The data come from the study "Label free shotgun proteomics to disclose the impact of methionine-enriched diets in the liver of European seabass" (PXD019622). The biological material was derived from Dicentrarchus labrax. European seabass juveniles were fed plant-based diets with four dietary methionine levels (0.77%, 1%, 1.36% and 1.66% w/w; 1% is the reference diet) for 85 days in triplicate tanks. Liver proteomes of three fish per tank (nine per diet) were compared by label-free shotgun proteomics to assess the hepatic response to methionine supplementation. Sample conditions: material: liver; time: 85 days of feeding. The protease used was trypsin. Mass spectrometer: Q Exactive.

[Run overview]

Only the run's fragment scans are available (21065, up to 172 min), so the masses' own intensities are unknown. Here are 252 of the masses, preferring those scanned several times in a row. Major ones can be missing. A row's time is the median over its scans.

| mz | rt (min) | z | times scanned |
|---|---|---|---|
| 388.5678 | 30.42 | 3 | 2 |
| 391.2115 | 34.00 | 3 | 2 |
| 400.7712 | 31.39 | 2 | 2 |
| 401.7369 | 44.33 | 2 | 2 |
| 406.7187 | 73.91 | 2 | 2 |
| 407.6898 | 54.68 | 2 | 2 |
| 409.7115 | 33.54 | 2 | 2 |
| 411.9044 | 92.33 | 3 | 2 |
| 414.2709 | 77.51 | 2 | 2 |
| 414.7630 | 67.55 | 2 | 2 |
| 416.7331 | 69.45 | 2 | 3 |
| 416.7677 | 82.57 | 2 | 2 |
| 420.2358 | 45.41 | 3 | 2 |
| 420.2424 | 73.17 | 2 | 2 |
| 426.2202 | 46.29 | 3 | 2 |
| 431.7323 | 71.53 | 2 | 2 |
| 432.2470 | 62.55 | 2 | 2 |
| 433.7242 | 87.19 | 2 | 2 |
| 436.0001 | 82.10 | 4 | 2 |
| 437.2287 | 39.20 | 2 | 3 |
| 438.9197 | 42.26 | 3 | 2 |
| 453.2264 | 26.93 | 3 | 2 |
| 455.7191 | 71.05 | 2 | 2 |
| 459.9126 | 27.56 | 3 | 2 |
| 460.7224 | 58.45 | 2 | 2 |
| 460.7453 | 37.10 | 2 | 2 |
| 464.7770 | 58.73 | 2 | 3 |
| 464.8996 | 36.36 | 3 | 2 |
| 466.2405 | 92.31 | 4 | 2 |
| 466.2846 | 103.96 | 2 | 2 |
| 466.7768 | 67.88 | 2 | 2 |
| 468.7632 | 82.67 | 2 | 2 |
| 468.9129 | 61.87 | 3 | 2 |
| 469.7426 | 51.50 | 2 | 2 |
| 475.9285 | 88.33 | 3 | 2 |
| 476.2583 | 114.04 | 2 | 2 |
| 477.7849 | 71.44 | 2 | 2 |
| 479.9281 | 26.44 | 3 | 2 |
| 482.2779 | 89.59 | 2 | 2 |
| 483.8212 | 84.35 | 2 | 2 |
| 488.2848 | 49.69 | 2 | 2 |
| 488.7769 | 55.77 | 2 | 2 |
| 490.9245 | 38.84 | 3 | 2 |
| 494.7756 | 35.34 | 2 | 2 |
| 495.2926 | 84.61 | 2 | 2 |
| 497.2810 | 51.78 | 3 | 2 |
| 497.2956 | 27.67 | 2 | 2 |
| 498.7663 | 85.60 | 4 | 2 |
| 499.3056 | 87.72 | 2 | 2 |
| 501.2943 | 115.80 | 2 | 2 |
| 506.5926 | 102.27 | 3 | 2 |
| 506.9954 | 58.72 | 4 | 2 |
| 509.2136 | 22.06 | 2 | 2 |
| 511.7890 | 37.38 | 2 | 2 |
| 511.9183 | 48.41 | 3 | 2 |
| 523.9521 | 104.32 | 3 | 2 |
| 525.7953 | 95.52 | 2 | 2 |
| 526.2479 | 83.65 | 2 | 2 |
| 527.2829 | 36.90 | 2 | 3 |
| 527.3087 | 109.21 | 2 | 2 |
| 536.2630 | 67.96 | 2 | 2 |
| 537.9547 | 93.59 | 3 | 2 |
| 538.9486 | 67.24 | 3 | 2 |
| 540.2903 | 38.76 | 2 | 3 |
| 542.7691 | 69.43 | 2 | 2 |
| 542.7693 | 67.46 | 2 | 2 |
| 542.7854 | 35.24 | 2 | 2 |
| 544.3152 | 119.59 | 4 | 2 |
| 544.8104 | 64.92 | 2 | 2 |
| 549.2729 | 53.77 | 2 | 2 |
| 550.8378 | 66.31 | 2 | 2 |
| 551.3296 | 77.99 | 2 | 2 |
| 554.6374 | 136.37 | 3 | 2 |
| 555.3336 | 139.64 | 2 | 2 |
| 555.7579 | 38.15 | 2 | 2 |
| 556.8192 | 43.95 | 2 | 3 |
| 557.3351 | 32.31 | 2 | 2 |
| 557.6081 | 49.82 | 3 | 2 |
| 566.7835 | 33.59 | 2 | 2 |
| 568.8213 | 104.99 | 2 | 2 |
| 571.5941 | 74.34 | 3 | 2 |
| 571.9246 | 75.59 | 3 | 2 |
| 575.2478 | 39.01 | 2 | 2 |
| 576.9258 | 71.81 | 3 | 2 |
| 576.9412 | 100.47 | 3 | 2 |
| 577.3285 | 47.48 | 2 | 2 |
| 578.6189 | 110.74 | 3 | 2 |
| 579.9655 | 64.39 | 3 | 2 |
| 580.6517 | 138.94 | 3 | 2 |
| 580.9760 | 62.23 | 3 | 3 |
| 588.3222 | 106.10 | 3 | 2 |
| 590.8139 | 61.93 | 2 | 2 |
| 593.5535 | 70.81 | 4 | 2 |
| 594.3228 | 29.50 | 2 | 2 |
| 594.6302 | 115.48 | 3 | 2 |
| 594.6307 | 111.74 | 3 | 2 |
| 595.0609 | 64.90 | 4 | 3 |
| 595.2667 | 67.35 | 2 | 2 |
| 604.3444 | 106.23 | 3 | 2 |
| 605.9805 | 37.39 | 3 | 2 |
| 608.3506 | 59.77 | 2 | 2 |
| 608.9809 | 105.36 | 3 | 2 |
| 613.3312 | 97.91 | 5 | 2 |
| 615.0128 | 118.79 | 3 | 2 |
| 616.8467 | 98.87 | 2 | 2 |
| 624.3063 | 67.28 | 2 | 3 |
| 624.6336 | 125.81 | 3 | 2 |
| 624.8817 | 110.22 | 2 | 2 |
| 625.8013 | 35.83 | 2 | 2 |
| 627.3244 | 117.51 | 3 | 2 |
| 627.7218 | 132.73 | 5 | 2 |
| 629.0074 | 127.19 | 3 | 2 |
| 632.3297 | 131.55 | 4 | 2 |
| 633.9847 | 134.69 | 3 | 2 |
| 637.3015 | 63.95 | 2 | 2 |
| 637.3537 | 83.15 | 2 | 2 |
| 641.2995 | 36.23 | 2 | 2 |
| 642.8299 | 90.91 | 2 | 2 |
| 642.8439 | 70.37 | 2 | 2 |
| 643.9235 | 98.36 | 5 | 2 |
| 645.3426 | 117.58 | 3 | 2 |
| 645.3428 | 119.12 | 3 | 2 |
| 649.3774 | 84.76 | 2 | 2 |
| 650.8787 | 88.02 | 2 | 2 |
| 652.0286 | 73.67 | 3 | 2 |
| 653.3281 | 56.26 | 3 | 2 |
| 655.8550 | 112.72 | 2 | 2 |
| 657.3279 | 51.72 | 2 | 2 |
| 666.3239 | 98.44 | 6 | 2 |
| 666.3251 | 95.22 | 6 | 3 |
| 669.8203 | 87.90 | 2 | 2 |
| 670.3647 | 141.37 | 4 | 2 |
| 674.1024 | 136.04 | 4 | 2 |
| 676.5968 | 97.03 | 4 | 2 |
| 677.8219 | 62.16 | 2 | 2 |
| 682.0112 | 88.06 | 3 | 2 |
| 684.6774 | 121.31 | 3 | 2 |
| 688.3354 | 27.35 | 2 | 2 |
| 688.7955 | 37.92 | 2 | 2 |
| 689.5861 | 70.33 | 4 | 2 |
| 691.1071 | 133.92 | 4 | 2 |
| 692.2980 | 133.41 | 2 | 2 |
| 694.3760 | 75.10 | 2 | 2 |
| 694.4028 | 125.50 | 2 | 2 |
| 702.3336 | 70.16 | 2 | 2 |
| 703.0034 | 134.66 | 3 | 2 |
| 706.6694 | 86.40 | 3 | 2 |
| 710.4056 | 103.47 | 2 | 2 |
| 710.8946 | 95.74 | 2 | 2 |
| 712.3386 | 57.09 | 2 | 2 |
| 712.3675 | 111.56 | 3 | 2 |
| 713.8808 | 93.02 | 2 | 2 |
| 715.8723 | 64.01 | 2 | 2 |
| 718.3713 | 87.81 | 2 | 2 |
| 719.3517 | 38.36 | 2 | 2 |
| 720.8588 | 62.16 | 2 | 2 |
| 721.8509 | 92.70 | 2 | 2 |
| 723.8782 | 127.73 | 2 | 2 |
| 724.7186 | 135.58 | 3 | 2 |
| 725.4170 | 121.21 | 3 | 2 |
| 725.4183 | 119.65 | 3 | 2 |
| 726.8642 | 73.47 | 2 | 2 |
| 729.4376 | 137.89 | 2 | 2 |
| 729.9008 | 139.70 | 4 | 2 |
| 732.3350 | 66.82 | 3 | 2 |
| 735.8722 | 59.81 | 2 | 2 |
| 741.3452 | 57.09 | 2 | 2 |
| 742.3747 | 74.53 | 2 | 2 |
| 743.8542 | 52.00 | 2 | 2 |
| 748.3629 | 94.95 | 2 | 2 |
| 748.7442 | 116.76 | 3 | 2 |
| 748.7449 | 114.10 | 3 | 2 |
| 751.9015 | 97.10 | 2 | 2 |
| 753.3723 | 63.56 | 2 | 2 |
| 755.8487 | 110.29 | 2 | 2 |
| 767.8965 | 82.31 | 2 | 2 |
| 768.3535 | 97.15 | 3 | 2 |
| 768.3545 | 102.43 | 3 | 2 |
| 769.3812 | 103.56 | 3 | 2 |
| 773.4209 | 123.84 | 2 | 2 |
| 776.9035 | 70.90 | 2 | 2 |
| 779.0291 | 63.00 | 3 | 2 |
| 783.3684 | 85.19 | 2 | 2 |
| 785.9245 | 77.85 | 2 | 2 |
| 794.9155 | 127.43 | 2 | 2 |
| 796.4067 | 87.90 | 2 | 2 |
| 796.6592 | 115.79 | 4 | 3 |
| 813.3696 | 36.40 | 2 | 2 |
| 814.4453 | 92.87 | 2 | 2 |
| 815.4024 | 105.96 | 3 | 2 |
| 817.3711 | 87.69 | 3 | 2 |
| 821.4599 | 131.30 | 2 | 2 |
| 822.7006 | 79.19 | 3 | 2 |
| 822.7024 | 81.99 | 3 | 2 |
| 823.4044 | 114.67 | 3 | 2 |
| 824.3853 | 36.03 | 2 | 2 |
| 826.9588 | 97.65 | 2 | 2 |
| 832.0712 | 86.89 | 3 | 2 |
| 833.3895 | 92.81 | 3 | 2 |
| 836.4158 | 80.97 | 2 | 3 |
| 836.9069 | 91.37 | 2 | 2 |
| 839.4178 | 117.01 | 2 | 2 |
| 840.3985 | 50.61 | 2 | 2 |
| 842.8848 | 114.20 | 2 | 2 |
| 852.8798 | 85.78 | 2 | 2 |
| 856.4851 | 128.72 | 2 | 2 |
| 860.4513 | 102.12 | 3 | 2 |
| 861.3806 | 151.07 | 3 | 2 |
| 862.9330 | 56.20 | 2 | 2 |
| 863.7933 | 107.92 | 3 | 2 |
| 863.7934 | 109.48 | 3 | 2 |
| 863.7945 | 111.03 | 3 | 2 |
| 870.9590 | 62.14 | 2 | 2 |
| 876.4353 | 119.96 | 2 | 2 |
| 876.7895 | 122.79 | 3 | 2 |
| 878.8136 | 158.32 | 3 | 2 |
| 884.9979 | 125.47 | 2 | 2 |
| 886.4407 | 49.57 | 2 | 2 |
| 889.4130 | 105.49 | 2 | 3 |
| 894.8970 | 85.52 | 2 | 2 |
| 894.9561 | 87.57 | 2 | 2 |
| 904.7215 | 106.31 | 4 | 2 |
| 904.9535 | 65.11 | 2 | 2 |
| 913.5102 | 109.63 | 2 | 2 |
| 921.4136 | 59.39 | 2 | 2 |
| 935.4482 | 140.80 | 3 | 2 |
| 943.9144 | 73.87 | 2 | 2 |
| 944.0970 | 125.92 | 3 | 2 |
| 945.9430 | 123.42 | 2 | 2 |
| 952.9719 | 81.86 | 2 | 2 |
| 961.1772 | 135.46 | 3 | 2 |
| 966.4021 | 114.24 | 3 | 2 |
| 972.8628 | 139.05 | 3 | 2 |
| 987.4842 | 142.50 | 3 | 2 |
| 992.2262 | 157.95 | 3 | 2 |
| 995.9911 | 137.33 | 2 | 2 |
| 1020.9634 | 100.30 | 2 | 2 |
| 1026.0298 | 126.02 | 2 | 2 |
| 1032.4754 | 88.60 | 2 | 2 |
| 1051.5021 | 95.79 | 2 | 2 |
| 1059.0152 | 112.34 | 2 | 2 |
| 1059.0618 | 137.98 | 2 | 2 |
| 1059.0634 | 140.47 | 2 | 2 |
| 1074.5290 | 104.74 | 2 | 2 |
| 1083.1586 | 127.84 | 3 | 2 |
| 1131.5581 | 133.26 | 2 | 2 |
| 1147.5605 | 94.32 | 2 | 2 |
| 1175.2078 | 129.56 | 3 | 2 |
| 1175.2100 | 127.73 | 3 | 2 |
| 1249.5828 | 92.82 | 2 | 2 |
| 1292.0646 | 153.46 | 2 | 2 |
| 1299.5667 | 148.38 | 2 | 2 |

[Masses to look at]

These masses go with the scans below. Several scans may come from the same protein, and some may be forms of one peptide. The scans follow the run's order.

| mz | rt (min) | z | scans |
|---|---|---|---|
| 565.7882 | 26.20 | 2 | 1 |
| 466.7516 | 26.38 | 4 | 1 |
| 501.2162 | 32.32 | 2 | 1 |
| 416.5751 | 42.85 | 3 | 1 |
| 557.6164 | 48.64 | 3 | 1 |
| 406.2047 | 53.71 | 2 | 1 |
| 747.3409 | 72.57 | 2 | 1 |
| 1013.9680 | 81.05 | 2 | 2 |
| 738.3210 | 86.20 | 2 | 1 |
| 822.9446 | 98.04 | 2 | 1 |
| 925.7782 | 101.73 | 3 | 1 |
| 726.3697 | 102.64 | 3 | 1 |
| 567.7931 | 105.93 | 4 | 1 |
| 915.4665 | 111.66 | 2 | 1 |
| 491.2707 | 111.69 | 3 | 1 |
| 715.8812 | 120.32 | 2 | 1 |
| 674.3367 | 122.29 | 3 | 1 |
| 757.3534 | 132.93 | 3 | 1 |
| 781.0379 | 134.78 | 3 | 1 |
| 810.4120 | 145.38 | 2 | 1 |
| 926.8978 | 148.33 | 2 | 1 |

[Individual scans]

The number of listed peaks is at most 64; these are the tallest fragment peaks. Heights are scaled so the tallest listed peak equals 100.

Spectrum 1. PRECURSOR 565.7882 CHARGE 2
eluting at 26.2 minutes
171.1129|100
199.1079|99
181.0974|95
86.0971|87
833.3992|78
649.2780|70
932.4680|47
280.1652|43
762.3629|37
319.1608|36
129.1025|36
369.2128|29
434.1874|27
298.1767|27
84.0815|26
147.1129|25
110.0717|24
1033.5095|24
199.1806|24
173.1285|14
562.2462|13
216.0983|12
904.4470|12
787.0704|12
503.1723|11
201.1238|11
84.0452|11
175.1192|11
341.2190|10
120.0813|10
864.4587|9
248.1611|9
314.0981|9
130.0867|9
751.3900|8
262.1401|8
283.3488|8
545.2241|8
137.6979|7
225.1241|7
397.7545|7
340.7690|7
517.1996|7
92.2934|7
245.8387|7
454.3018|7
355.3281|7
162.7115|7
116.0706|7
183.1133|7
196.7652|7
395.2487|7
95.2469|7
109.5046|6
Annotated peaks: [(147.1129, "y1 +K"), (262.1401, "y2 +D"), (319.1608, "y3 +G"), (434.1874, "y4 +D"), (562.2462, "y5 +Q"), (649.2780, "y6 +S"), (762.3629, "y7 +I"), (833.3992, "y8 +A"), (932.4680, "y9 +V"), (1033.5095, "y10 +T"), (199.1079, "b2 +PT"), (298.1767, "b3 +V"), (369.2128, "b4 +A"), (129.1025, "y1-H2O"), (130.0867, "y1-NH3"), (545.2241, "y5-NH3"), (181.0974, "b2-H2O"), (280.1652, "b3-H2O"), (171.1129, "a2"), (341.2190, "a4"), (173.1285, "int TV-CO"), (183.1133, "int TV-H2O"), (201.1238, "int TV"), (216.0983, "int SQ"), (84.0452, "Q-NH3 immonium"), (84.0815, "K-NH3 immonium"), (86.0971, "L/I immonium")]
Leading candidate: PTVAISQDGDK, near certain

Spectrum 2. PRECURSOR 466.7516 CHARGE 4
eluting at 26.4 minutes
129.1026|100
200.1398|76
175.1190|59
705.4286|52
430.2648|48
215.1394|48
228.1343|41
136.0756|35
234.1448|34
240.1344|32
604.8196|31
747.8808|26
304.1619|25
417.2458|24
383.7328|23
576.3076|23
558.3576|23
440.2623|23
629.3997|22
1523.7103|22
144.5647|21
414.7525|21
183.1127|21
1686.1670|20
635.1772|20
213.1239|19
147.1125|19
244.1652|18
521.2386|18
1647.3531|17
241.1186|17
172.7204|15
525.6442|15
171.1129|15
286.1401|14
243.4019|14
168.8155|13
Annotated peaks: [(175.1190, "y1 +R"), (440.2623, "y4 +PPA"), (576.3076, "y10++"), (604.8196, "y11++ +G"), (240.1344, "b2-H2O"), (241.1186, "b2-NH3"), (286.1401, "int IGD"), (136.0756, "Y immonium")]
Leading candidate: KEIGDLGHTGPYRPPAR, very likely

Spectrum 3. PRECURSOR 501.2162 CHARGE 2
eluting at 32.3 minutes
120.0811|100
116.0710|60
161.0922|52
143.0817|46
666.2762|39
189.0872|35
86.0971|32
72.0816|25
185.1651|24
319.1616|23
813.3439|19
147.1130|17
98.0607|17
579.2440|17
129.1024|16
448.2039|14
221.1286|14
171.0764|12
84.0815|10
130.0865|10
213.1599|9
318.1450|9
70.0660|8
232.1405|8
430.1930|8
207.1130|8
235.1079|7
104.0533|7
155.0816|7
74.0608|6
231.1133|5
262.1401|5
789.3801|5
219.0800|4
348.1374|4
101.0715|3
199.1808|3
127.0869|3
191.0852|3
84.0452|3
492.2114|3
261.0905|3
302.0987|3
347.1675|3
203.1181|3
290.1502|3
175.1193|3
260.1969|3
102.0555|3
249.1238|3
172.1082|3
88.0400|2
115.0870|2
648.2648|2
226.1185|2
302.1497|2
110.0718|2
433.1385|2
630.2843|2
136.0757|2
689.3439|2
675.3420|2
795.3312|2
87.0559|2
Annotated peaks: [(147.1130, "y1 +K"), (262.1401, "y2 +D"), (319.1616, "y3 +G"), (448.2039, "y4 +E"), (579.2440, "y5 +M"), (666.2762, "y6 +S"), (813.3439, "y7 +F"), (189.0872, "b2 +ST"), (129.1024, "y1-H2O"), (130.0865, "y1-NH3"), (430.1930, "y4-H2O"), (648.2648, "y6-H2O"), (795.3312, "y7-H2O"), (171.0764, "b2-H2O"), (318.1450, "b3-H2O"), (161.0922, "a2"), (492.2114, "p-H2O++"), (191.0852, "int SM-CO"), (207.1130, "int FS-CO"), (219.0800, "int SM"), (221.1286, "int TF-CO"), (231.1133, "int TF-H2O"), (235.1079, "int FS"), (249.1238, "int TF"), (261.0905, "int ME"), (302.0987, "int EGD"), (433.1385, "int MEGD"), (74.0608, "T immonium"), (84.0452, "E-H2O immonium"), (84.0815, "K-NH3 immonium"), (88.0400, "D immonium"), (102.0555, "E immonium"), (104.0533, "M immonium"), (120.0811, "F immonium")]
Leading candidate: STFSMEGDK, near certain

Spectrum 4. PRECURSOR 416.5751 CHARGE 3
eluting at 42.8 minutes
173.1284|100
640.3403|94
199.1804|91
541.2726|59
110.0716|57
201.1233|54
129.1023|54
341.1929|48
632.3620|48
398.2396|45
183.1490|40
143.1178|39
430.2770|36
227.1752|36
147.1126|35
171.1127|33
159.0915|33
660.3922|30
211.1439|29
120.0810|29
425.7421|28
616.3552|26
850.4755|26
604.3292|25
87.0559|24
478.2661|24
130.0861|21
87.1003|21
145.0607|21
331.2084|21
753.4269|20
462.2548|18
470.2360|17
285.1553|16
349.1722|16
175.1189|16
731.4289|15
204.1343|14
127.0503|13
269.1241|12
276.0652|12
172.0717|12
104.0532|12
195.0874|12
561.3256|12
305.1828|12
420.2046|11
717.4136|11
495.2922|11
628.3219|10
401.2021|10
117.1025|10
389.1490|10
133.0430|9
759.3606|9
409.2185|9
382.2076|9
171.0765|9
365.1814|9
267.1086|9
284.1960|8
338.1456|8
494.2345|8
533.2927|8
Annotated peaks: nothing assigned
Leading candidate: no confident match

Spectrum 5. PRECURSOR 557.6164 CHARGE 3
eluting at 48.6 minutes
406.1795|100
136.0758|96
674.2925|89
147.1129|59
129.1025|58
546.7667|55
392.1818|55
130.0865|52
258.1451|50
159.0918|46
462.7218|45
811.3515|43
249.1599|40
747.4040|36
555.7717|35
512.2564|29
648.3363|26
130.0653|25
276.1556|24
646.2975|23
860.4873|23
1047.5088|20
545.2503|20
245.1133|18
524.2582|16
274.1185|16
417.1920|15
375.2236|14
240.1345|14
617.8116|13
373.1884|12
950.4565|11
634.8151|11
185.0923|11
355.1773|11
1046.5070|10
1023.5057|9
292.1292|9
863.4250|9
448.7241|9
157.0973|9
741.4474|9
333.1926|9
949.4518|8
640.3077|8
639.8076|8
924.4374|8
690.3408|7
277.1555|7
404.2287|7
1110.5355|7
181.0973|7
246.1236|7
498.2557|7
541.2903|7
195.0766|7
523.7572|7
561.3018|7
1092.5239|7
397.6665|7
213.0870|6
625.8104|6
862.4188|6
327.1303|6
Annotated peaks: [(147.1129, "y1 +K"), (276.1556, "y2 +E"), (375.2236, "y3 +V"), (561.3018, "y4 +W"), (648.3363, "y5 +S"), (747.4040, "y6 +V"), (860.4873, "y7 +L"), (417.1920, "b3 +RME"), (545.2503, "b4 +Q"), (674.2925, "b5 +E"), (811.3515, "b6 +H"), (406.1795, "b6++"), (924.4374, "b7 +L"), (462.7218, "b7++"), (1023.5057, "b8 +V"), (512.2564, "b8++"), (1110.5355, "b9 +S"), (555.7717, "b9++"), (129.1025, "y1-H2O"), (130.0865, "y1-NH3"), (258.1451, "y2-H2O"), (397.6665, "b6-NH3++"), (1092.5239, "b9-H2O"), (546.7667, "b9-H2O++"), (639.8076, "b10-H2O++"), (646.2975, "a5"), (246.1236, "int SW-CO"), (274.1185, "int SW"), (355.1773, "int VSW-H2O"), (373.1884, "int VSW"), (159.0918, "W immonium"), (640.3077, "b10-H2O++ iso1")]
Leading candidate: RMEQEHLVSWVEK, near certain

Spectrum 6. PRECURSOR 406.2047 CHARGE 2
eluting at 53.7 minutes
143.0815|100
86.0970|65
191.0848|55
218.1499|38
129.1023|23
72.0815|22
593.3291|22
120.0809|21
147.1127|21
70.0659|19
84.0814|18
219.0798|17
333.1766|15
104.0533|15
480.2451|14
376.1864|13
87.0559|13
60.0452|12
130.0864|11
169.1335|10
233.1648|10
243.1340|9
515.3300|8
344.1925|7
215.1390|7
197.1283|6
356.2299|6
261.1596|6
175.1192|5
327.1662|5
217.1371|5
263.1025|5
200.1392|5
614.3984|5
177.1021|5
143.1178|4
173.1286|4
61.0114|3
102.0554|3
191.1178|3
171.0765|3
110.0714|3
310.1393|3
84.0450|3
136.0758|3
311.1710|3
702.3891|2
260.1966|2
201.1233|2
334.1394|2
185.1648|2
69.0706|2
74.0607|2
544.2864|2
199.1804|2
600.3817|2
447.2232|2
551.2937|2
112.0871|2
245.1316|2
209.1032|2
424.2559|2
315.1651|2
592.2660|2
Annotated peaks: [(147.1127, "y1 +K"), (218.1499, "y2 +A"), (333.1766, "y3 +D"), (480.2451, "y4 +F"), (593.3291, "y5 +L"), (219.0798, "b2 +SM"), (129.1023, "y1-H2O"), (130.0864, "y1-NH3"), (200.1392, "y2-H2O"), (201.1233, "y2-NH3"), (315.1651, "y3-H2O"), (60.0452, "a1"), (191.0848, "a2"), (217.1371, "int ML-CO"), (233.1648, "int LF-CO"), (245.1316, "int ML"), (261.1596, "int LF"), (263.1025, "int FD"), (334.1394, "int FDA"), (376.1864, "int LFD"), (447.2232, "int LFDA"), (84.0814, "K-NH3 immonium"), (86.0970, "L/I immonium"), (104.0533, "M immonium"), (120.0809, "F immonium")]
Leading candidate: SMLFDAK, near certain

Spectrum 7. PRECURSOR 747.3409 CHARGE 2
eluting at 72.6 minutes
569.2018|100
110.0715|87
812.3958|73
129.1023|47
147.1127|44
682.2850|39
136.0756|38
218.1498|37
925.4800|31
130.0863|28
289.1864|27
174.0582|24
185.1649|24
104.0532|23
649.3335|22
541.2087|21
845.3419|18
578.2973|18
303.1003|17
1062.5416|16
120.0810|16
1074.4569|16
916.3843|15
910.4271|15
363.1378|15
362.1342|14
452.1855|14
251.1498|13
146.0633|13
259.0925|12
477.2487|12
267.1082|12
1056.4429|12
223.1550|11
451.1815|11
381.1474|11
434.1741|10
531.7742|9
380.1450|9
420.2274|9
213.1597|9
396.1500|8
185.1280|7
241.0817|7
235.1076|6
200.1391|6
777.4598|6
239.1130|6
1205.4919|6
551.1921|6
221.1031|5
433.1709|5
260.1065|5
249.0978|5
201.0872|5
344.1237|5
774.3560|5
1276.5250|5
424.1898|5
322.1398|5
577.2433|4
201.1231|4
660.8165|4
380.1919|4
Annotated peaks: [(147.1127, "y1 +K"), (218.1498, "y2 +A"), (289.1864, "y3 +A"), (420.2274, "y4 +M"), (477.2487, "y5 +G"), (578.2973, "y6 +T"), (649.3335, "y7 +A"), (812.3958, "y8 +Y"), (925.4800, "y9 +I"), (1062.5416, "y10 +H"), (531.7742, "y10++"), (660.8165, "y12++ +EE"), (174.0582, "b1 +(ac)-M"), (303.1003, "b2 +E"), (569.2018, "b4 +EH"), (682.2850, "b5 +I"), (845.3419, "b6 +Y"), (916.3843, "b7 +A"), (1074.4569, "b9 +TG"), (1205.4919, "b10 +M"), (1276.5250, "b11 +A"), (129.1023, "y1-H2O"), (130.0863, "y1-NH3"), (200.1391, "y2-H2O"), (201.1231, "y2-NH3"), (551.1921, "b4-H2O"), (1056.4429, "b9-H2O"), (146.0633, "a1"), (541.2087, "a4"), (223.1550, "int HI-CO"), (235.1076, "int YA"), (239.1130, "int EH-CO"), (241.0817, "int EE-H2O"), (249.0978, "int EH-H2O"), (251.1498, "int HI"), (259.0925, "int EE"), (260.1065, "int GMA"), (267.1082, "int EH"), (380.1919, "int EHI"), (396.1500, "int EEH"), (104.0532, "M immonium"), (110.0715, "H immonium"), (136.0756, "Y immonium")]
Leading candidate: (ac)-MEEHIYATGMAAK, near certain

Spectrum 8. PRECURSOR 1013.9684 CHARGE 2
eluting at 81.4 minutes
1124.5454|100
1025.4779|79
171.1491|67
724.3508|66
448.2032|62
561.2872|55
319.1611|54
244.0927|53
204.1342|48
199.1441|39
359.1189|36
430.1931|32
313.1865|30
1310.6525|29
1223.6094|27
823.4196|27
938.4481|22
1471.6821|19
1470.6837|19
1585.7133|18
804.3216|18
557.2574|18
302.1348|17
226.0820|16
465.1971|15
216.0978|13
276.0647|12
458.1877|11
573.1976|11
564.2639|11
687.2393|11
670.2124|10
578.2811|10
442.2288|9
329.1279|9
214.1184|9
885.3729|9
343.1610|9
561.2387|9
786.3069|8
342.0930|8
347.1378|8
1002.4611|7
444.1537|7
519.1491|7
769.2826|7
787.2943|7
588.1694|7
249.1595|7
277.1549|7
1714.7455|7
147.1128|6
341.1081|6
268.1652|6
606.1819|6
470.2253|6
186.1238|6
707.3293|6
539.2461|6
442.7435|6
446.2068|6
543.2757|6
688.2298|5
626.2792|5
Annotated peaks: [(147.1128, "y1 +K"), (204.1342, "y2 +G"), (319.1611, "y3 +N(deam)"), (448.2032, "y4 +E"), (561.2872, "y5 +I"), (724.3508, "y6 +Y"), (823.4196, "y7 +V"), (938.4481, "y8 +D"), (1025.4779, "y9 +S"), (1124.5454, "y10 +V"), (1223.6094, "y11 +V"), (1310.6525, "y12 +S"), (1470.6837, "y13 +C(cam)"), (1585.7133, "y14 +D"), (1714.7455, "y15 +E"), (199.1441, "b2 +VV"), (313.1865, "b3 +N"), (442.2288, "b4 +E"), (557.2574, "b5 +D"), (804.3216, "b7 +C(cam)S"), (1002.4611, "b9 +VV"), (186.1238, "y2-H2O"), (302.1348, "y3-NH3"), (430.1931, "y4-H2O"), (543.2757, "y5-H2O"), (707.3293, "y6-NH3"), (539.2461, "b5-H2O"), (786.3069, "b7-H2O"), (787.2943, "b7-NH3"), (885.3729, "b8-H2O"), (171.1491, "a2"), (214.1184, "int VN"), (216.0978, "int NE-CO"), (226.0820, "int NE-H2O"), (244.0927, "int NE"), (249.1595, "int YI-CO"), (276.0647, "int DC(cam)"), (277.1549, "int YI"), (329.1279, "int C(cam)SV-H2O"), (341.1081, "int NED-H2O"), (343.1610, "int VNE"), (347.1378, "int C(cam)SV"), (359.1189, "int NED"), (446.2068, "int C(cam)SVV"), (458.1877, "int VNED"), (465.1971, "int SDVY"), (519.1491, "int NEDC(cam)"), (1471.6821, "y13 iso1")]
Leading candidate: VVNEDC(cam)SVVSDVYIEN(deam)GK, near certain

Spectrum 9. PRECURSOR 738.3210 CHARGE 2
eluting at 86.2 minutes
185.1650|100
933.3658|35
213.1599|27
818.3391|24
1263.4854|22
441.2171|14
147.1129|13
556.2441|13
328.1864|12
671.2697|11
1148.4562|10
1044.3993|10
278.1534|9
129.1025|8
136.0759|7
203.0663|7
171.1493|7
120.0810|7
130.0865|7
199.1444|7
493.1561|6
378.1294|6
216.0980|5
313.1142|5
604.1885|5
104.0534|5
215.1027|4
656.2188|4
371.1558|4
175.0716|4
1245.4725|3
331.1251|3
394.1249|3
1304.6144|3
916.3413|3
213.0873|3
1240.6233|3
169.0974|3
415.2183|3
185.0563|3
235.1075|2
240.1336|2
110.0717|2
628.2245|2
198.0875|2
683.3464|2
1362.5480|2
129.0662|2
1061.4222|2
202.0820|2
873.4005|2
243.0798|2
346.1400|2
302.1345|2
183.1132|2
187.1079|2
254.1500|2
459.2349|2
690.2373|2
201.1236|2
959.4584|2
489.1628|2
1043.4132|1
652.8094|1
Annotated peaks: [(147.1129, "y1 +K"), (278.1534, "y2 +M"), (441.2171, "y3 +Y"), (556.2441, "y4 +D"), (671.2697, "y5 +D"), (818.3391, "y6 +F"), (933.3658, "y7 +N(deam)"), (1061.4222, "y8 +Q"), (1148.4562, "y9 +S"), (1263.4854, "y10 +D"), (1362.5480, "y11 +V"), (213.1599, "b2 +LV"), (328.1864, "b3 +D"), (415.2183, "b4 +S"), (129.1025, "y1-H2O"), (130.0865, "y1-NH3"), (916.3413, "y7-NH3"), (1043.4132, "y8-H2O"), (1044.3993, "y8-NH3"), (1245.4725, "y10-H2O"), (185.1650, "a2"), (175.0716, "int DS-CO"), (185.0563, "int DS-H2O"), (187.1079, "int VD-CO"), (198.0875, "int SQ-H2O"), (203.0663, "int DS"), (215.1027, "int VD"), (216.0980, "int SQ"), (302.1345, "int VDS"), (313.1142, "int DSQ-H2O"), (331.1251, "int DSQ"), (378.1294, "int N(deam)FD"), (394.1249, "int DDY"), (493.1561, "int N(deam)FDD"), (104.0534, "M immonium"), (120.0810, "F immonium"), (136.0759, "Y immonium")]
Leading candidate: LVDSQN(deam)FDDYMK, near certain

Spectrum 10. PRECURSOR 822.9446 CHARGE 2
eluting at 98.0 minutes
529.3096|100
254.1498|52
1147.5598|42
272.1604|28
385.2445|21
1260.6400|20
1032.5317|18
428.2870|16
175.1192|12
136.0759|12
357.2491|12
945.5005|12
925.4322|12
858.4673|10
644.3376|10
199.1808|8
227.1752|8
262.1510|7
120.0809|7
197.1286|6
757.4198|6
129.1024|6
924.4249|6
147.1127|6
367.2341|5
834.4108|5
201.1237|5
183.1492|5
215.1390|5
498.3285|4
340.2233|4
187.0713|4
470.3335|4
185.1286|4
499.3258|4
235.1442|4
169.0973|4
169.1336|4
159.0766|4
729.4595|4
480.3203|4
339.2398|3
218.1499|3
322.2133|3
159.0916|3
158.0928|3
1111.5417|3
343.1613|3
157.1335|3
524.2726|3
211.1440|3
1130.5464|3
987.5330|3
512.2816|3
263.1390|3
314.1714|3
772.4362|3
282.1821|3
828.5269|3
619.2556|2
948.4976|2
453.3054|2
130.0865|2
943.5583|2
Annotated peaks: [(175.1192, "y1 +R"), (262.1510, "y2 +S"), (529.3096, "y5 +PAV"), (644.3376, "y6 +D"), (757.4198, "y7 +I"), (858.4673, "y8 +T"), (945.5005, "y9 +S"), (1032.5317, "y10 +S"), (1147.5598, "y11 +D"), (1260.6400, "y12 +I"), (159.0766, "b2 +GT"), (272.1604, "b3 +L"), (385.2445, "b4 +L"), (498.3285, "b5 +I"), (158.0928, "y1-NH3"), (512.2816, "y5-NH3"), (254.1498, "b3-H2O"), (367.2341, "b4-H2O"), (480.3203, "b5-H2O"), (357.2491, "a4"), (470.3335, "a5"), (169.0973, "int PA"), (197.1286, "int TL-H2O"), (199.1808, "int LL-CO"), (215.1390, "int TL"), (227.1752, "int LL")]
Leading candidate: GTLLIDSSTIDPAVSR, near certain

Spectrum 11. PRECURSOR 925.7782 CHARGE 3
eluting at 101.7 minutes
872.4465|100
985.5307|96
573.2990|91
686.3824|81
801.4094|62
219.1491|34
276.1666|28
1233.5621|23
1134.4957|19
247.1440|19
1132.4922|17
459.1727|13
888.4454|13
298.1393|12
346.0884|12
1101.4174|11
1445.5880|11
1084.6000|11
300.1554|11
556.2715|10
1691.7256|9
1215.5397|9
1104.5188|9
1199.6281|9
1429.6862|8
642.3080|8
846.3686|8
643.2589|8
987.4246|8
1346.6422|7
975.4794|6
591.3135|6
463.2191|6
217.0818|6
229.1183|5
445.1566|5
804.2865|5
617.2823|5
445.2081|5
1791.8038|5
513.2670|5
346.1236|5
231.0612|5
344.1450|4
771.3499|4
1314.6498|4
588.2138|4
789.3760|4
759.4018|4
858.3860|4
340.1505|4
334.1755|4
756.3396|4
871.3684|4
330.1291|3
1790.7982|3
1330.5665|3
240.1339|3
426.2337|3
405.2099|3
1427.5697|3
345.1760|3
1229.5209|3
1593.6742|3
Annotated peaks: [(276.1666, "y2 +TR"), (405.2099, "y3 +E"), (573.2990, "y5 +PA"), (686.3824, "y6 +L"), (801.4094, "y7 +D"), (872.4465, "y8 +A"), (985.5307, "y9 +I"), (1084.6000, "y10 +V"), (1199.6281, "y11 +D"), (1314.6498, "y12 +D"), (1429.6862, "y13 +D"), (247.1440, "b2 +VF"), (334.1755, "b3 +S"), (463.2191, "b4 +E"), (591.3135, "b5 +K"), (759.4018, "b7 +PA"), (888.4454, "b8 +E"), (975.4794, "b9 +S"), (1104.5188, "b10 +E"), (1233.5621, "b11 +E"), (617.2823, "b11++"), (1346.6422, "b12 +L"), (1691.7256, "b15 +DDD"), (846.3686, "b15++"), (1790.7982, "b16 +V"), (556.2715, "y5-NH3"), (445.2081, "b4-H2O"), (219.1491, "a2"), (217.0818, "int SE"), (229.1183, "int LD"), (231.0612, "int DD"), (298.1393, "int PAE"), (300.1554, "int IAD"), (330.1291, "int DDV"), (344.1450, "int LDD"), (345.1760, "int SEK"), (346.0884, "int DDD"), (346.1236, "int ESE"), (426.2337, "int EKPA"), (445.1566, "int DDDV"), (459.1727, "int LDDD"), (643.2589, "int PAESEE"), (1791.8038, "b16 iso1")]
Leading candidate: VFSEKPAESEELDDDVIADLPAETR, near certain

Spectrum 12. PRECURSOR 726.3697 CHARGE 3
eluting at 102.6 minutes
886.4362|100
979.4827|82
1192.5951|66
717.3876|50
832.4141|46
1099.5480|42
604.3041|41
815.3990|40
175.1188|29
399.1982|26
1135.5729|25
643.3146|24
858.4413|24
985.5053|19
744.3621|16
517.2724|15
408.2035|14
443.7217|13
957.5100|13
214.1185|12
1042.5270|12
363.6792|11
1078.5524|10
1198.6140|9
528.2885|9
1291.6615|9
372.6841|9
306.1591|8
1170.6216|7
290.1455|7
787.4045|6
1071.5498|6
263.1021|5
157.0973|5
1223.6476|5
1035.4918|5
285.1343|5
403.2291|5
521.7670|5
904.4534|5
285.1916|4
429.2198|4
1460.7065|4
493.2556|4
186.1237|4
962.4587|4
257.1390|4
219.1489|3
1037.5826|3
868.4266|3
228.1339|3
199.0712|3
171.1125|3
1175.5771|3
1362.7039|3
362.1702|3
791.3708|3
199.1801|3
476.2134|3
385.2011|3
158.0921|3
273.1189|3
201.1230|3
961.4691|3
Annotated peaks: [(175.1188, "y1 +R"), (290.1455, "y2 +D"), (403.2291, "y3 +L"), (517.2724, "y4 +N"), (604.3041, "y5 +S"), (717.3876, "y6 +I"), (832.4141, "y7 +D"), (979.4827, "y8 +F"), (1078.5524, "y9 +V"), (1135.5729, "y10 +G"), (1192.5951, "y11 +G"), (1291.6615, "y12 +V"), (1362.7039, "y13 +A"), (158.0921, "b3++ +RGT"), (429.2198, "b5 +GG"), (528.2885, "b6 +V"), (643.3146, "b7 +D"), (744.3621, "b8 +T"), (372.6841, "b8++"), (815.3990, "b9 +A"), (408.2035, "b9++"), (886.4362, "b10 +A"), (443.7217, "b10++"), (985.5053, "b11 +V"), (493.2556, "b11++"), (1042.5270, "b12 +G"), (521.7670, "b12++"), (1099.5480, "b13 +G"), (1198.6140, "b14 +V"), (1460.7065, "b16 +FD"), (787.4045, "b17++ +I"), (273.1189, "y2-NH3"), (961.4691, "y8-H2O"), (962.4587, "y8-NH3"), (1175.5771, "y11-NH3"), (363.6792, "b8-H2O++"), (399.1982, "b9-H2O++"), (868.4266, "b10-H2O"), (858.4413, "a10"), (957.5100, "a11"), (1071.5498, "a13"), (1170.6216, "a14"), (157.0973, "int GV"), (171.1125, "int AV"), (201.1230, "int IS"), (214.1185, "int GGV"), (228.1339, "int NL"), (263.1021, "int FD"), (362.1702, "int VFD")]
Leading candidate: RGTGGVDTAAVGGVFDISNLDR, near certain

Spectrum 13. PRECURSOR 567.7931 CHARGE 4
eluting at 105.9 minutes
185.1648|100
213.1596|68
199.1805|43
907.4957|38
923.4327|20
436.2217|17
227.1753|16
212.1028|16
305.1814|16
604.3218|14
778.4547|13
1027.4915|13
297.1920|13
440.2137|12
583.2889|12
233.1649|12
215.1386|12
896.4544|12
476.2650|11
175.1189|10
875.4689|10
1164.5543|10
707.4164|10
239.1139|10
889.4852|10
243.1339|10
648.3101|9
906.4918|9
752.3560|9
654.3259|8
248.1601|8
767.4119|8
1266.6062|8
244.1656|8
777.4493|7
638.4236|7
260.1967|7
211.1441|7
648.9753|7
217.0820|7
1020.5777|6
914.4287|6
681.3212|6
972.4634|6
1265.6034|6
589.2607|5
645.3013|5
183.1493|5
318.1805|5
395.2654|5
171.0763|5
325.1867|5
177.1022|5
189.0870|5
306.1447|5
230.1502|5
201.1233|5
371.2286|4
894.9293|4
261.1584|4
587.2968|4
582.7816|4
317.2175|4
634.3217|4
Annotated peaks: [(248.1601, "y2 +TK"), (305.1814, "y3 +G"), (436.2217, "y4 +M"), (583.2889, "y5 +F"), (654.3259, "y6 +A"), (767.4119, "y7 +L"), (896.4544, "y8 +E"), (1027.4915, "y9 +M"), (1164.5543, "y10 +H"), (582.7816, "y10++"), (1265.6034, "y11 +T"), (752.3560, "y13++ +TH"), (894.9293, "y16++ +GID"), (923.4327, "y17++ +G"), (648.3101, "y18+++ +P"), (213.1596, "b2 +LV"), (230.1502, "y2-H2O"), (440.2137, "y8-NH3++"), (914.4287, "y17-H2O++"), (185.1648, "a2"), (183.1493, "int IP-CO"), (189.0870, "int DT-CO"), (211.1441, "int IP"), (212.1028, "int PGG"), (215.1386, "int EL-CO"), (217.0820, "int DT"), (239.1139, "int TH"), (243.1339, "int EL"), (325.1867, "int IPGG"), (1266.6062, "y11 iso1")]
Leading candidate: LVIPGGIDTHTHMELAFMGTK, near certain

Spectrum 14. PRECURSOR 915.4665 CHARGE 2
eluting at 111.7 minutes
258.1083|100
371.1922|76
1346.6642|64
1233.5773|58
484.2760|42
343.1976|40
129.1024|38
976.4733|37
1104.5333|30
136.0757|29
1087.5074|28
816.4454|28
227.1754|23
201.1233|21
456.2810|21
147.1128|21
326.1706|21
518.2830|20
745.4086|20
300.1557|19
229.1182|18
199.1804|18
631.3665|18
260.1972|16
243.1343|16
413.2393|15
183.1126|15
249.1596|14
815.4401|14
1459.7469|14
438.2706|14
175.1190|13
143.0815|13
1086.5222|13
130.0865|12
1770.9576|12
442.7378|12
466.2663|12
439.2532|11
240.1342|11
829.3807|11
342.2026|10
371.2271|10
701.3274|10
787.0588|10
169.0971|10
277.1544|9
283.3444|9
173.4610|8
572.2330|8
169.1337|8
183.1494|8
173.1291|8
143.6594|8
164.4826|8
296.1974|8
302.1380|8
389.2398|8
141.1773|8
Annotated peaks: [(147.1128, "y1 +K"), (260.1972, "y2 +L"), (389.2398, "y3 +E"), (518.2830, "y4 +E"), (631.3665, "y5 +L"), (745.4086, "y6 +N"), (816.4454, "y7 +A"), (976.4733, "y8 +C(cam)"), (1104.5333, "y9 +Q"), (1233.5773, "y10 +E"), (1346.6642, "y11 +L"), (1459.7469, "y12 +L"), (143.0815, "b2 +AA"), (258.1083, "b3 +D"), (371.1922, "b4 +L"), (484.2760, "b5 +L"), (129.1024, "y1-H2O"), (130.0865, "y1-NH3"), (371.2271, "y3-H2O"), (1086.5222, "y9-H2O"), (1087.5074, "y9-NH3"), (466.2663, "b5-H2O"), (343.1976, "a4"), (456.2810, "a5"), (199.1804, "int LL-CO"), (201.1233, "int DL-CO"), (227.1754, "int LL"), (229.1182, "int DL"), (243.1343, "int LE"), (300.1557, "int ADL"), (342.2026, "int DLL"), (413.2393, "int ADLL")]
Leading candidate: AADLLLEQC(cam)ANLEELK, near certain

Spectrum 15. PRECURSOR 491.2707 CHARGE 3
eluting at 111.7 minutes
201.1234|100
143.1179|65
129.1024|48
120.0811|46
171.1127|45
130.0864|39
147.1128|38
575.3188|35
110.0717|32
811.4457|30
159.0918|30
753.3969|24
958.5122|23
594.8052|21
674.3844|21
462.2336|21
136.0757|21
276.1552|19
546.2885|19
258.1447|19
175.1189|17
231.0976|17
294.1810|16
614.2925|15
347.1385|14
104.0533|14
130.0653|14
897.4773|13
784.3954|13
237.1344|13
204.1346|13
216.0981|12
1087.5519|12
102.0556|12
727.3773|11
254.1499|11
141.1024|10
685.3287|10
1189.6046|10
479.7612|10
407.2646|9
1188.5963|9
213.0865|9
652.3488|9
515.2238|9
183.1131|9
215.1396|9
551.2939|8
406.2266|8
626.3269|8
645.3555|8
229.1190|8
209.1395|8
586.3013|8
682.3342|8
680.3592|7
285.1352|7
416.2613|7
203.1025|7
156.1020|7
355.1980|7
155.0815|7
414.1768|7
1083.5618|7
Annotated peaks: [(147.1128, "y1 +K"), (276.1552, "y2 +E"), (462.2336, "y3 +W"), (575.3188, "y4 +L"), (674.3844, "y5 +V"), (811.4457, "y6 +H"), (406.2266, "y6++"), (958.5122, "y7 +F"), (479.7612, "y7++"), (1087.5519, "y8 +E"), (1188.5963, "y9 +T"), (594.8052, "y9++"), (171.1127, "b2 +LG"), (897.4773, "b8"), (129.1024, "y1-H2O"), (130.0864, "y1-NH3"), (258.1447, "y2-H2O"), (143.1179, "a2"), (203.1025, "int TE-CO"), (209.1395, "int HV-CO"), (213.0865, "int TE-H2O"), (215.1396, "int LT"), (231.0976, "int TE"), (237.1344, "int HV"), (285.1352, "int FH"), (414.1768, "int EFH"), (515.2238, "int TEFH"), (102.0556, "E immonium"), (110.0717, "H immonium"), (120.0811, "F immonium"), (159.0918, "W immonium"), (1189.6046, "y9 iso1")]
Leading candidate: LGLTEFHVLWEK, near certain

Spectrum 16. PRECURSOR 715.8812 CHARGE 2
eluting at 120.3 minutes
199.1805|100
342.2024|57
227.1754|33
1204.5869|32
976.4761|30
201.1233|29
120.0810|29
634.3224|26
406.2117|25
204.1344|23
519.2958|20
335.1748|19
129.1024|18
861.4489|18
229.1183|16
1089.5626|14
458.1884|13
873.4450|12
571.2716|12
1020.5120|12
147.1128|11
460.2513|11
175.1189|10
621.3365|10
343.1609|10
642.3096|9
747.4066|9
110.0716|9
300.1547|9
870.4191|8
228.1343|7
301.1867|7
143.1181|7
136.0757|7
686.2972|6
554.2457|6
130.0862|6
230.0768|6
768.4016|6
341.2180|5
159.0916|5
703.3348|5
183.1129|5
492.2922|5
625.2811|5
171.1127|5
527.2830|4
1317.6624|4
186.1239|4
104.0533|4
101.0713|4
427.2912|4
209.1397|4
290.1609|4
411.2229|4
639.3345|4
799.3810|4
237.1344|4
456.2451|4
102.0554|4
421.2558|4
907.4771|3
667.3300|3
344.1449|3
Annotated peaks: [(147.1128, "y1 +K"), (204.1344, "y2 +G"), (335.1748, "y3 +M"), (406.2117, "y4 +A"), (519.2958, "y5 +L"), (634.3224, "y6 +D"), (747.4066, "y7 +I"), (861.4489, "y8 +N"), (976.4761, "y9 +D"), (1089.5626, "y10 +I"), (1204.5869, "y11 +D"), (1317.6624, "y12 +L"), (227.1754, "b2 +IL"), (342.2024, "b3 +D"), (129.1024, "y1-H2O"), (130.0862, "y1-NH3"), (186.1239, "y2-H2O"), (667.3300, "b6-NH3"), (199.1805, "a2"), (201.1233, "int LD-CO"), (228.1343, "int NI"), (229.1183, "int LD"), (230.0768, "int DN"), (300.1547, "int DLA"), (343.1609, "int IDN"), (344.1449, "int DID"), (456.2451, "int IDNI"), (458.1884, "int DIDN"), (104.0533, "M immonium")]
Leading candidate: ILDIDNIDLAMGK, near certain

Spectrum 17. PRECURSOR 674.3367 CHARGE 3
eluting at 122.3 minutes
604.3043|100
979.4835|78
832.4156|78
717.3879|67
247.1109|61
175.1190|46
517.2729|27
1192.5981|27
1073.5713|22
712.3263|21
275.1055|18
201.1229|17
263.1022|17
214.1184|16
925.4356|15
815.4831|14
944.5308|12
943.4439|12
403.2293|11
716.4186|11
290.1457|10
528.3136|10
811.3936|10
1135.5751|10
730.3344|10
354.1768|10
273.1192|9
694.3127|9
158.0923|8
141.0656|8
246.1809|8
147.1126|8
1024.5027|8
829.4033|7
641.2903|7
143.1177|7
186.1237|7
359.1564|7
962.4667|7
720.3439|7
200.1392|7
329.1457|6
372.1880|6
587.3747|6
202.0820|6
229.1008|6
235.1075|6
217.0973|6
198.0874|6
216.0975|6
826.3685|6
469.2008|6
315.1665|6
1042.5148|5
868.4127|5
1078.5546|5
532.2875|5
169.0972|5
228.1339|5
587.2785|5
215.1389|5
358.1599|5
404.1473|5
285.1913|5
Compared with scan 12, the neutral mass is about 156.10 Da lighter. Shared peaks include scan 12's y4, y5, y6, y7, y8, y9, y10 and y11. Moved by the same mass: that scan's b5 to 273.1192 (b4 here), b6 to 372.1880 (b5 here), b10 to 730.3344 (b9 here), b11 to 829.4033 (b10 here), b13 to 943.4439 (b12 here).
Annotated peaks: [(175.1190, "y1 +R"), (290.1457, "y2 +D"), (403.2293, "y3 +L"), (517.2729, "y4 +N"), (604.3043, "y5 +S"), (717.3879, "y6 +I"), (832.4156, "y7 +D"), (979.4835, "y8 +F"), (1078.5546, "y9 +V"), (1135.5751, "y10 +G"), (1192.5981, "y11 +G"), (216.0975, "b3 +GTG"), (273.1192, "b4 +G"), (372.1880, "b5 +V"), (730.3344, "b9"), (829.4033, "b10 +V"), (943.4439, "b12 +GG"), (1042.5148, "b13 +V"), (158.0923, "y1-NH3"), (587.2785, "y5-NH3"), (141.0656, "b2-H2O"), (198.0874, "b3-H2O"), (354.1768, "b5-H2O"), (469.2008, "b6-H2O"), (641.2903, "b8-H2O"), (712.3263, "b9-H2O"), (811.3936, "b10-H2O"), (868.4127, "b11-H2O"), (925.4356, "b12-H2O"), (1024.5027, "b13-H2O"), (200.1392, "int NL-CO"), (201.1229, "int IS"), (202.0820, "int SN"), (214.1184, "int GGV"), (228.1339, "int NL"), (235.1075, "int FD-CO"), (263.1022, "int FD"), (315.1665, "int ISN"), (329.1457, "int GGVD"), (359.1564, "int DTAA")]
Leading candidate: GTGGVDTAAVGGVFDISNLDR, near certain

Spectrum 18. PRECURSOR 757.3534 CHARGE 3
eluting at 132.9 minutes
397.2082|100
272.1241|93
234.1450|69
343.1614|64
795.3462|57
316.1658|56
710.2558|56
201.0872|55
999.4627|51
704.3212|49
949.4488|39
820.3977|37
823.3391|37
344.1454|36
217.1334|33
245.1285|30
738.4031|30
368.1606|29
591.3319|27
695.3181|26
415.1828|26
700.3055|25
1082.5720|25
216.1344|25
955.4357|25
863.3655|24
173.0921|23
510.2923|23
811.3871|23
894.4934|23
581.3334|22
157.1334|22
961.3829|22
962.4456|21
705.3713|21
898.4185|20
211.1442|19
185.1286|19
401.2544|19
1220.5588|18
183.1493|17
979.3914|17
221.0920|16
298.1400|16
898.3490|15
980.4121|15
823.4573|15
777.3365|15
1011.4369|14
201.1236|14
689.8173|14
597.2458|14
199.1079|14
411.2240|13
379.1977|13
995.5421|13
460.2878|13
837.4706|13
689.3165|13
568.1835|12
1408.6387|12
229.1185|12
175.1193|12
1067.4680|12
Annotated peaks: nothing assigned
Leading candidate: no reliable match
Some peaks fit a peptide that may have been co-isolated: WGEAGAQYVVESTGVFTTIEK/3 at m/z 758.04, with y5 591.3319, b7 700.3055, y6 738.4031, y7 837.4706, b8 863.3655, y8 894.4934, y9 995.5421, y10 1082.5720

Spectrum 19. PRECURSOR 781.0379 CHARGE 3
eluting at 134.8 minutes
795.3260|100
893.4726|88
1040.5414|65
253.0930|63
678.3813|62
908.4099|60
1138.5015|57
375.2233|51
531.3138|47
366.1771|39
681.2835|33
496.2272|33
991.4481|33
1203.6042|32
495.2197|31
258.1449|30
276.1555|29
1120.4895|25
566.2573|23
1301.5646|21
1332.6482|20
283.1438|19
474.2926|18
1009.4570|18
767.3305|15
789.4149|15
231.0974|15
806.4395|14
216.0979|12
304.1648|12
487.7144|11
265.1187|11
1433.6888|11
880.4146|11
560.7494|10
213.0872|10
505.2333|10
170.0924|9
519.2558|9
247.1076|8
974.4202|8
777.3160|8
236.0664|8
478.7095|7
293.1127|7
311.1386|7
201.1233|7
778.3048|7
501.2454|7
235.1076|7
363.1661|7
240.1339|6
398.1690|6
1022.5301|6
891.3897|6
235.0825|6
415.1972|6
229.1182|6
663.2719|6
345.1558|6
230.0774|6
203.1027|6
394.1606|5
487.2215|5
Annotated peaks: [(276.1555, "y2 +EK"), (375.2233, "y3 +V"), (474.2926, "y4 +V"), (531.3138, "y5 +G"), (678.3813, "y6 +F"), (806.4395, "y7 +Q"), (893.4726, "y8 +S"), (1040.5414, "y9 +F"), (1203.6042, "y10 +Y"), (1332.6482, "y11 +E"), (1433.6888, "y12 +T"), (253.0930, "b2 +DH"), (366.1771, "b3 +I"), (495.2197, "b4 +E"), (566.2573, "b5 +A"), (681.2835, "b6 +D"), (795.3260, "b7 +N"), (398.1690, "b7++"), (908.4099, "b8 +L"), (1009.4570, "b9 +T"), (505.2333, "b9++"), (1138.5015, "b10 +E"), (1301.5646, "b11 +Y"), (258.1449, "y2-H2O"), (789.4149, "y7-NH3"), (1022.5301, "y9-H2O"), (235.0825, "b2-H2O"), (663.2719, "b6-H2O"), (777.3160, "b7-H2O"), (778.3048, "b7-NH3"), (891.3897, "b8-NH3"), (991.4481, "b9-H2O"), (496.2272, "b9-H2O++"), (1120.4895, "b10-H2O"), (560.7494, "b10-H2O++"), (767.3305, "a7"), (880.4146, "a8"), (201.1233, "int VE-CO"), (203.1027, "int TE-CO"), (213.0872, "int TE-H2O"), (216.0979, "int SQ"), (229.1182, "int VE"), (230.0774, "int DN"), (231.0974, "int TE"), (235.1076, "int FS"), (265.1187, "int EY-CO"), (283.1438, "int YF-CO"), (293.1127, "int EY"), (304.1648, "int FGV"), (311.1386, "int YF"), (345.1558, "int FSQ-H2O"), (363.1661, "int FSQ"), (394.1606, "int TEY")]
Leading candidate: DHIEADNLTEYFSQFGVVEK, near certain

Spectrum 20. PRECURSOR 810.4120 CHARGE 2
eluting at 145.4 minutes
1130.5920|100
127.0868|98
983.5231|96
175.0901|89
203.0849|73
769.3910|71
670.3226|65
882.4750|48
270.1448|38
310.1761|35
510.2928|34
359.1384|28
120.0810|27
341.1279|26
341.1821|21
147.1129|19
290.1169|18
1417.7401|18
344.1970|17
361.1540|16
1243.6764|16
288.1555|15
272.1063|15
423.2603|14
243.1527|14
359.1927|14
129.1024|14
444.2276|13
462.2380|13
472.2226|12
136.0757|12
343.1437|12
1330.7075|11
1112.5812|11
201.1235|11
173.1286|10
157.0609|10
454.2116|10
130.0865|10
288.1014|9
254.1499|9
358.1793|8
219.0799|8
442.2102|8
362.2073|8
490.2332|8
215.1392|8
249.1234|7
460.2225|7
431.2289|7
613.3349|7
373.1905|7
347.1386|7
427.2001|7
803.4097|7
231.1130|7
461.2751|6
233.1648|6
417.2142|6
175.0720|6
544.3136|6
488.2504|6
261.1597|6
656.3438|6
Annotated peaks: [(147.1129, "y1 +K"), (310.1761, "y2 +Y"), (423.2603, "y3 +L"), (510.2928, "y4 +S"), (670.3226, "y5 +C(cam)"), (769.3910, "y6 +V"), (882.4750, "y7 +L"), (983.5231, "y8 +T"), (1130.5920, "y9 +F"), (1243.6764, "y10 +L"), (1330.7075, "y11 +S"), (1417.7401, "y12 +S"), (203.0849, "b2 +AM"), (290.1169, "b3 +S"), (490.2332, "b5 +SL"), (129.1024, "y1-H2O"), (130.0865, "y1-NH3"), (1112.5812, "y9-H2O"), (613.3349, "y10-H2O++"), (272.1063, "b3-H2O"), (359.1384, "b4-H2O"), (472.2226, "b5-H2O"), (175.0901, "a2"), (462.2380, "a5"), (157.0609, "int SS-H2O"), (173.1286, "int SL-CO"), (175.0720, "int SS"), (201.1235, "int SL"), (215.1392, "int TL"), (219.0799, "int MS"), (231.1130, "int FT-H2O"), (233.1648, "int LF-CO"), (249.1234, "int FT"), (261.1597, "int LF"), (270.1448, "int SSL-H2O"), (288.1555, "int SSL"), (343.1437, "int C(cam)SL-H2O"), (344.1970, "int LFT-H2O"), (347.1386, "int VC(cam)S"), (361.1540, "int C(cam)SL"), (362.2073, "int LFT"), (373.1905, "int LVC(cam)"), (460.2225, "int LVC(cam)S"), (461.2751, "int FTLV"), (120.0810, "F immonium"), (136.0757, "Y immonium")]
Leading candidate: AMSSLFTLVC(cam)SLYK, near certain

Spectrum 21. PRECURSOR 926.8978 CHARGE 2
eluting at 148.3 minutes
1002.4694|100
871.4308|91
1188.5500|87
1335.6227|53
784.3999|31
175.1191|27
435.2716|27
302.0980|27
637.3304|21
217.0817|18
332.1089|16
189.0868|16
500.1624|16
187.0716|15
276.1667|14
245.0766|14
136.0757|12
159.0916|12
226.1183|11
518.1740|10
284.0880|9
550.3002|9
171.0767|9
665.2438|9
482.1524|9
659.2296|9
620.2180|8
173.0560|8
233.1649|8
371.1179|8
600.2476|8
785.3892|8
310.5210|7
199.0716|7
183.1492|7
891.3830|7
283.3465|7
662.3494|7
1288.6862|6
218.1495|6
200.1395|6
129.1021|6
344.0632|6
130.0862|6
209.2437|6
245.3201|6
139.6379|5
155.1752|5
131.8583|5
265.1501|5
Annotated peaks: [(175.1191, "y1 +R"), (435.2716, "y3 +FL"), (550.3002, "y4 +D"), (637.3304, "y5 +S"), (784.3999, "y6 +F"), (871.4308, "y7 +S"), (1002.4694, "y8 +M"), (1188.5500, "y9 +W"), (1335.6227, "y10 +F"), (217.0817, "b2 +SE"), (332.1089, "b3 +D"), (518.1740, "b5 +GE"), (665.2438, "b6 +F"), (199.0716, "b2-H2O"), (371.1179, "b4-H2O"), (500.1624, "b5-H2O"), (189.0868, "a2"), (173.0560, "int DG"), (187.0716, "int GE"), (245.0766, "int ED"), (284.0880, "int EDG-H2O"), (302.0980, "int EDG"), (159.0916, "W immonium")]
Leading candidate: SEDGEFWMSFSDFLR, near certain

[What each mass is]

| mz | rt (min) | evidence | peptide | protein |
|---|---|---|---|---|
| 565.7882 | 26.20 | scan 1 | PTVAISQDGDK | fabp7a |
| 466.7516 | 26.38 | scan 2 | KEIGDLGHTGPYRPPAR | Mitochondrial import inner membrane translocase subunit TIM44 (A0A8C4GLB9) |
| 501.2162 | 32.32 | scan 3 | STFSMEGDK | fabp7a |
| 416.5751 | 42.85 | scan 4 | unknown | - |
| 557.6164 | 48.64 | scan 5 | RMEQEHLVSWVEK | atp5pb |
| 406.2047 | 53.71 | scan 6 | SMLFDAK | atp5pb |
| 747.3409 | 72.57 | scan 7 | (ac)-MEEHIYATGMAAK | capn1 |
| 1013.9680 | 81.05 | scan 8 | VVNEDC(cam)SVVSDVYIEN(deam)GK | Dihydropyrimidinase (A0A8C4F8V0) |
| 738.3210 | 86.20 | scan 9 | LVDSQN(deam)FDDYMK | fabp7a |
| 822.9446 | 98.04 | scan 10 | GTLLIDSSTIDPAVSR | a variant or close relative of hibadhb |
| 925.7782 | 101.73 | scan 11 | VFSEKPAESEELDDDVIADLPAETR | capn1 |
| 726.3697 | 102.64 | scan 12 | RGTGGVDTAAVGGVFDISNLDR | ckmt1 |
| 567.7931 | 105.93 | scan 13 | LVIPGGIDTHTHMELAFMGTK | Dihydropyrimidinase (A0A8C4F8V0) |
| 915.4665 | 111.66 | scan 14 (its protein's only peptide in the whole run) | AADLLLEQC(cam)ANLEELK | Selenoprotein O (A0A8P4K7V2) (rests on one peptide) |
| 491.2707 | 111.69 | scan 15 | LGLTEFHVLWEK | capn1 |
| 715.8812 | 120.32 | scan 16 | ILDIDNIDLAMGK | Mitochondrial import inner membrane translocase subunit TIM44 (A0A8C4GLB9) |
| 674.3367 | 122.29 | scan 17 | GTGGVDTAAVGGVFDISNLDR | ckmt1 |
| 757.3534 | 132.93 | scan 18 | unknown | - |
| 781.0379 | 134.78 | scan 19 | DHIEADNLTEYFSQFGVVEK | RRM domain-containing protein (A0A8C4DCL0) |
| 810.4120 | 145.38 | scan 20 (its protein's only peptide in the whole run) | AMSSLFTLVC(cam)SLYK | Gamma-interferon-inducible lysosomal thiol reductase (A0A8C4DQU4) (rests on one peptide) |
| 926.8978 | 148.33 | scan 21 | SEDGEFWMSFSDFLR | capn1 |

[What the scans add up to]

- Scans 1, 3 and 9: 3 peptides of Cellular retinoic acid-binding protein 1 (fabp7a, A0A8P4KRT7). These scans cover residues 11-22, 39-49 and 83-91 of its 132 residues.
- Scans 2 and 16: 2 peptides of Mitochondrial import inner membrane translocase subunit TIM44 (A0A8C4GLB9). These scans cover residues 173-189 and 353-365 of its 467 residues.
- Scans 5 and 6: 2 peptides of ATP synthase subunit b (atp5pb, A0A8C4I1W6). These scans cover residues 160-166 and 205-217 of its 252 residues.
- Scans 7, 11, 15 and 21: 4 peptides of Calpain-1 catalytic subunit (capn1, A0A8C4HFM4). These scans cover residues 1-13, 325-339, 506-530 and 598-609 of its 748 residues.
- Scans 8 and 13: 2 peptides of Dihydropyrimidinase (A0A8C4F8V0). These scans cover residues 14-31 and 54-74 of its 528 residues.
- Scans 12 and 17: 2 peptides of Creatine kinase U-type, mitochondrial (ckmt1, A0A8C4DUQ3). These scans cover residues 386-407 of its 449 residues.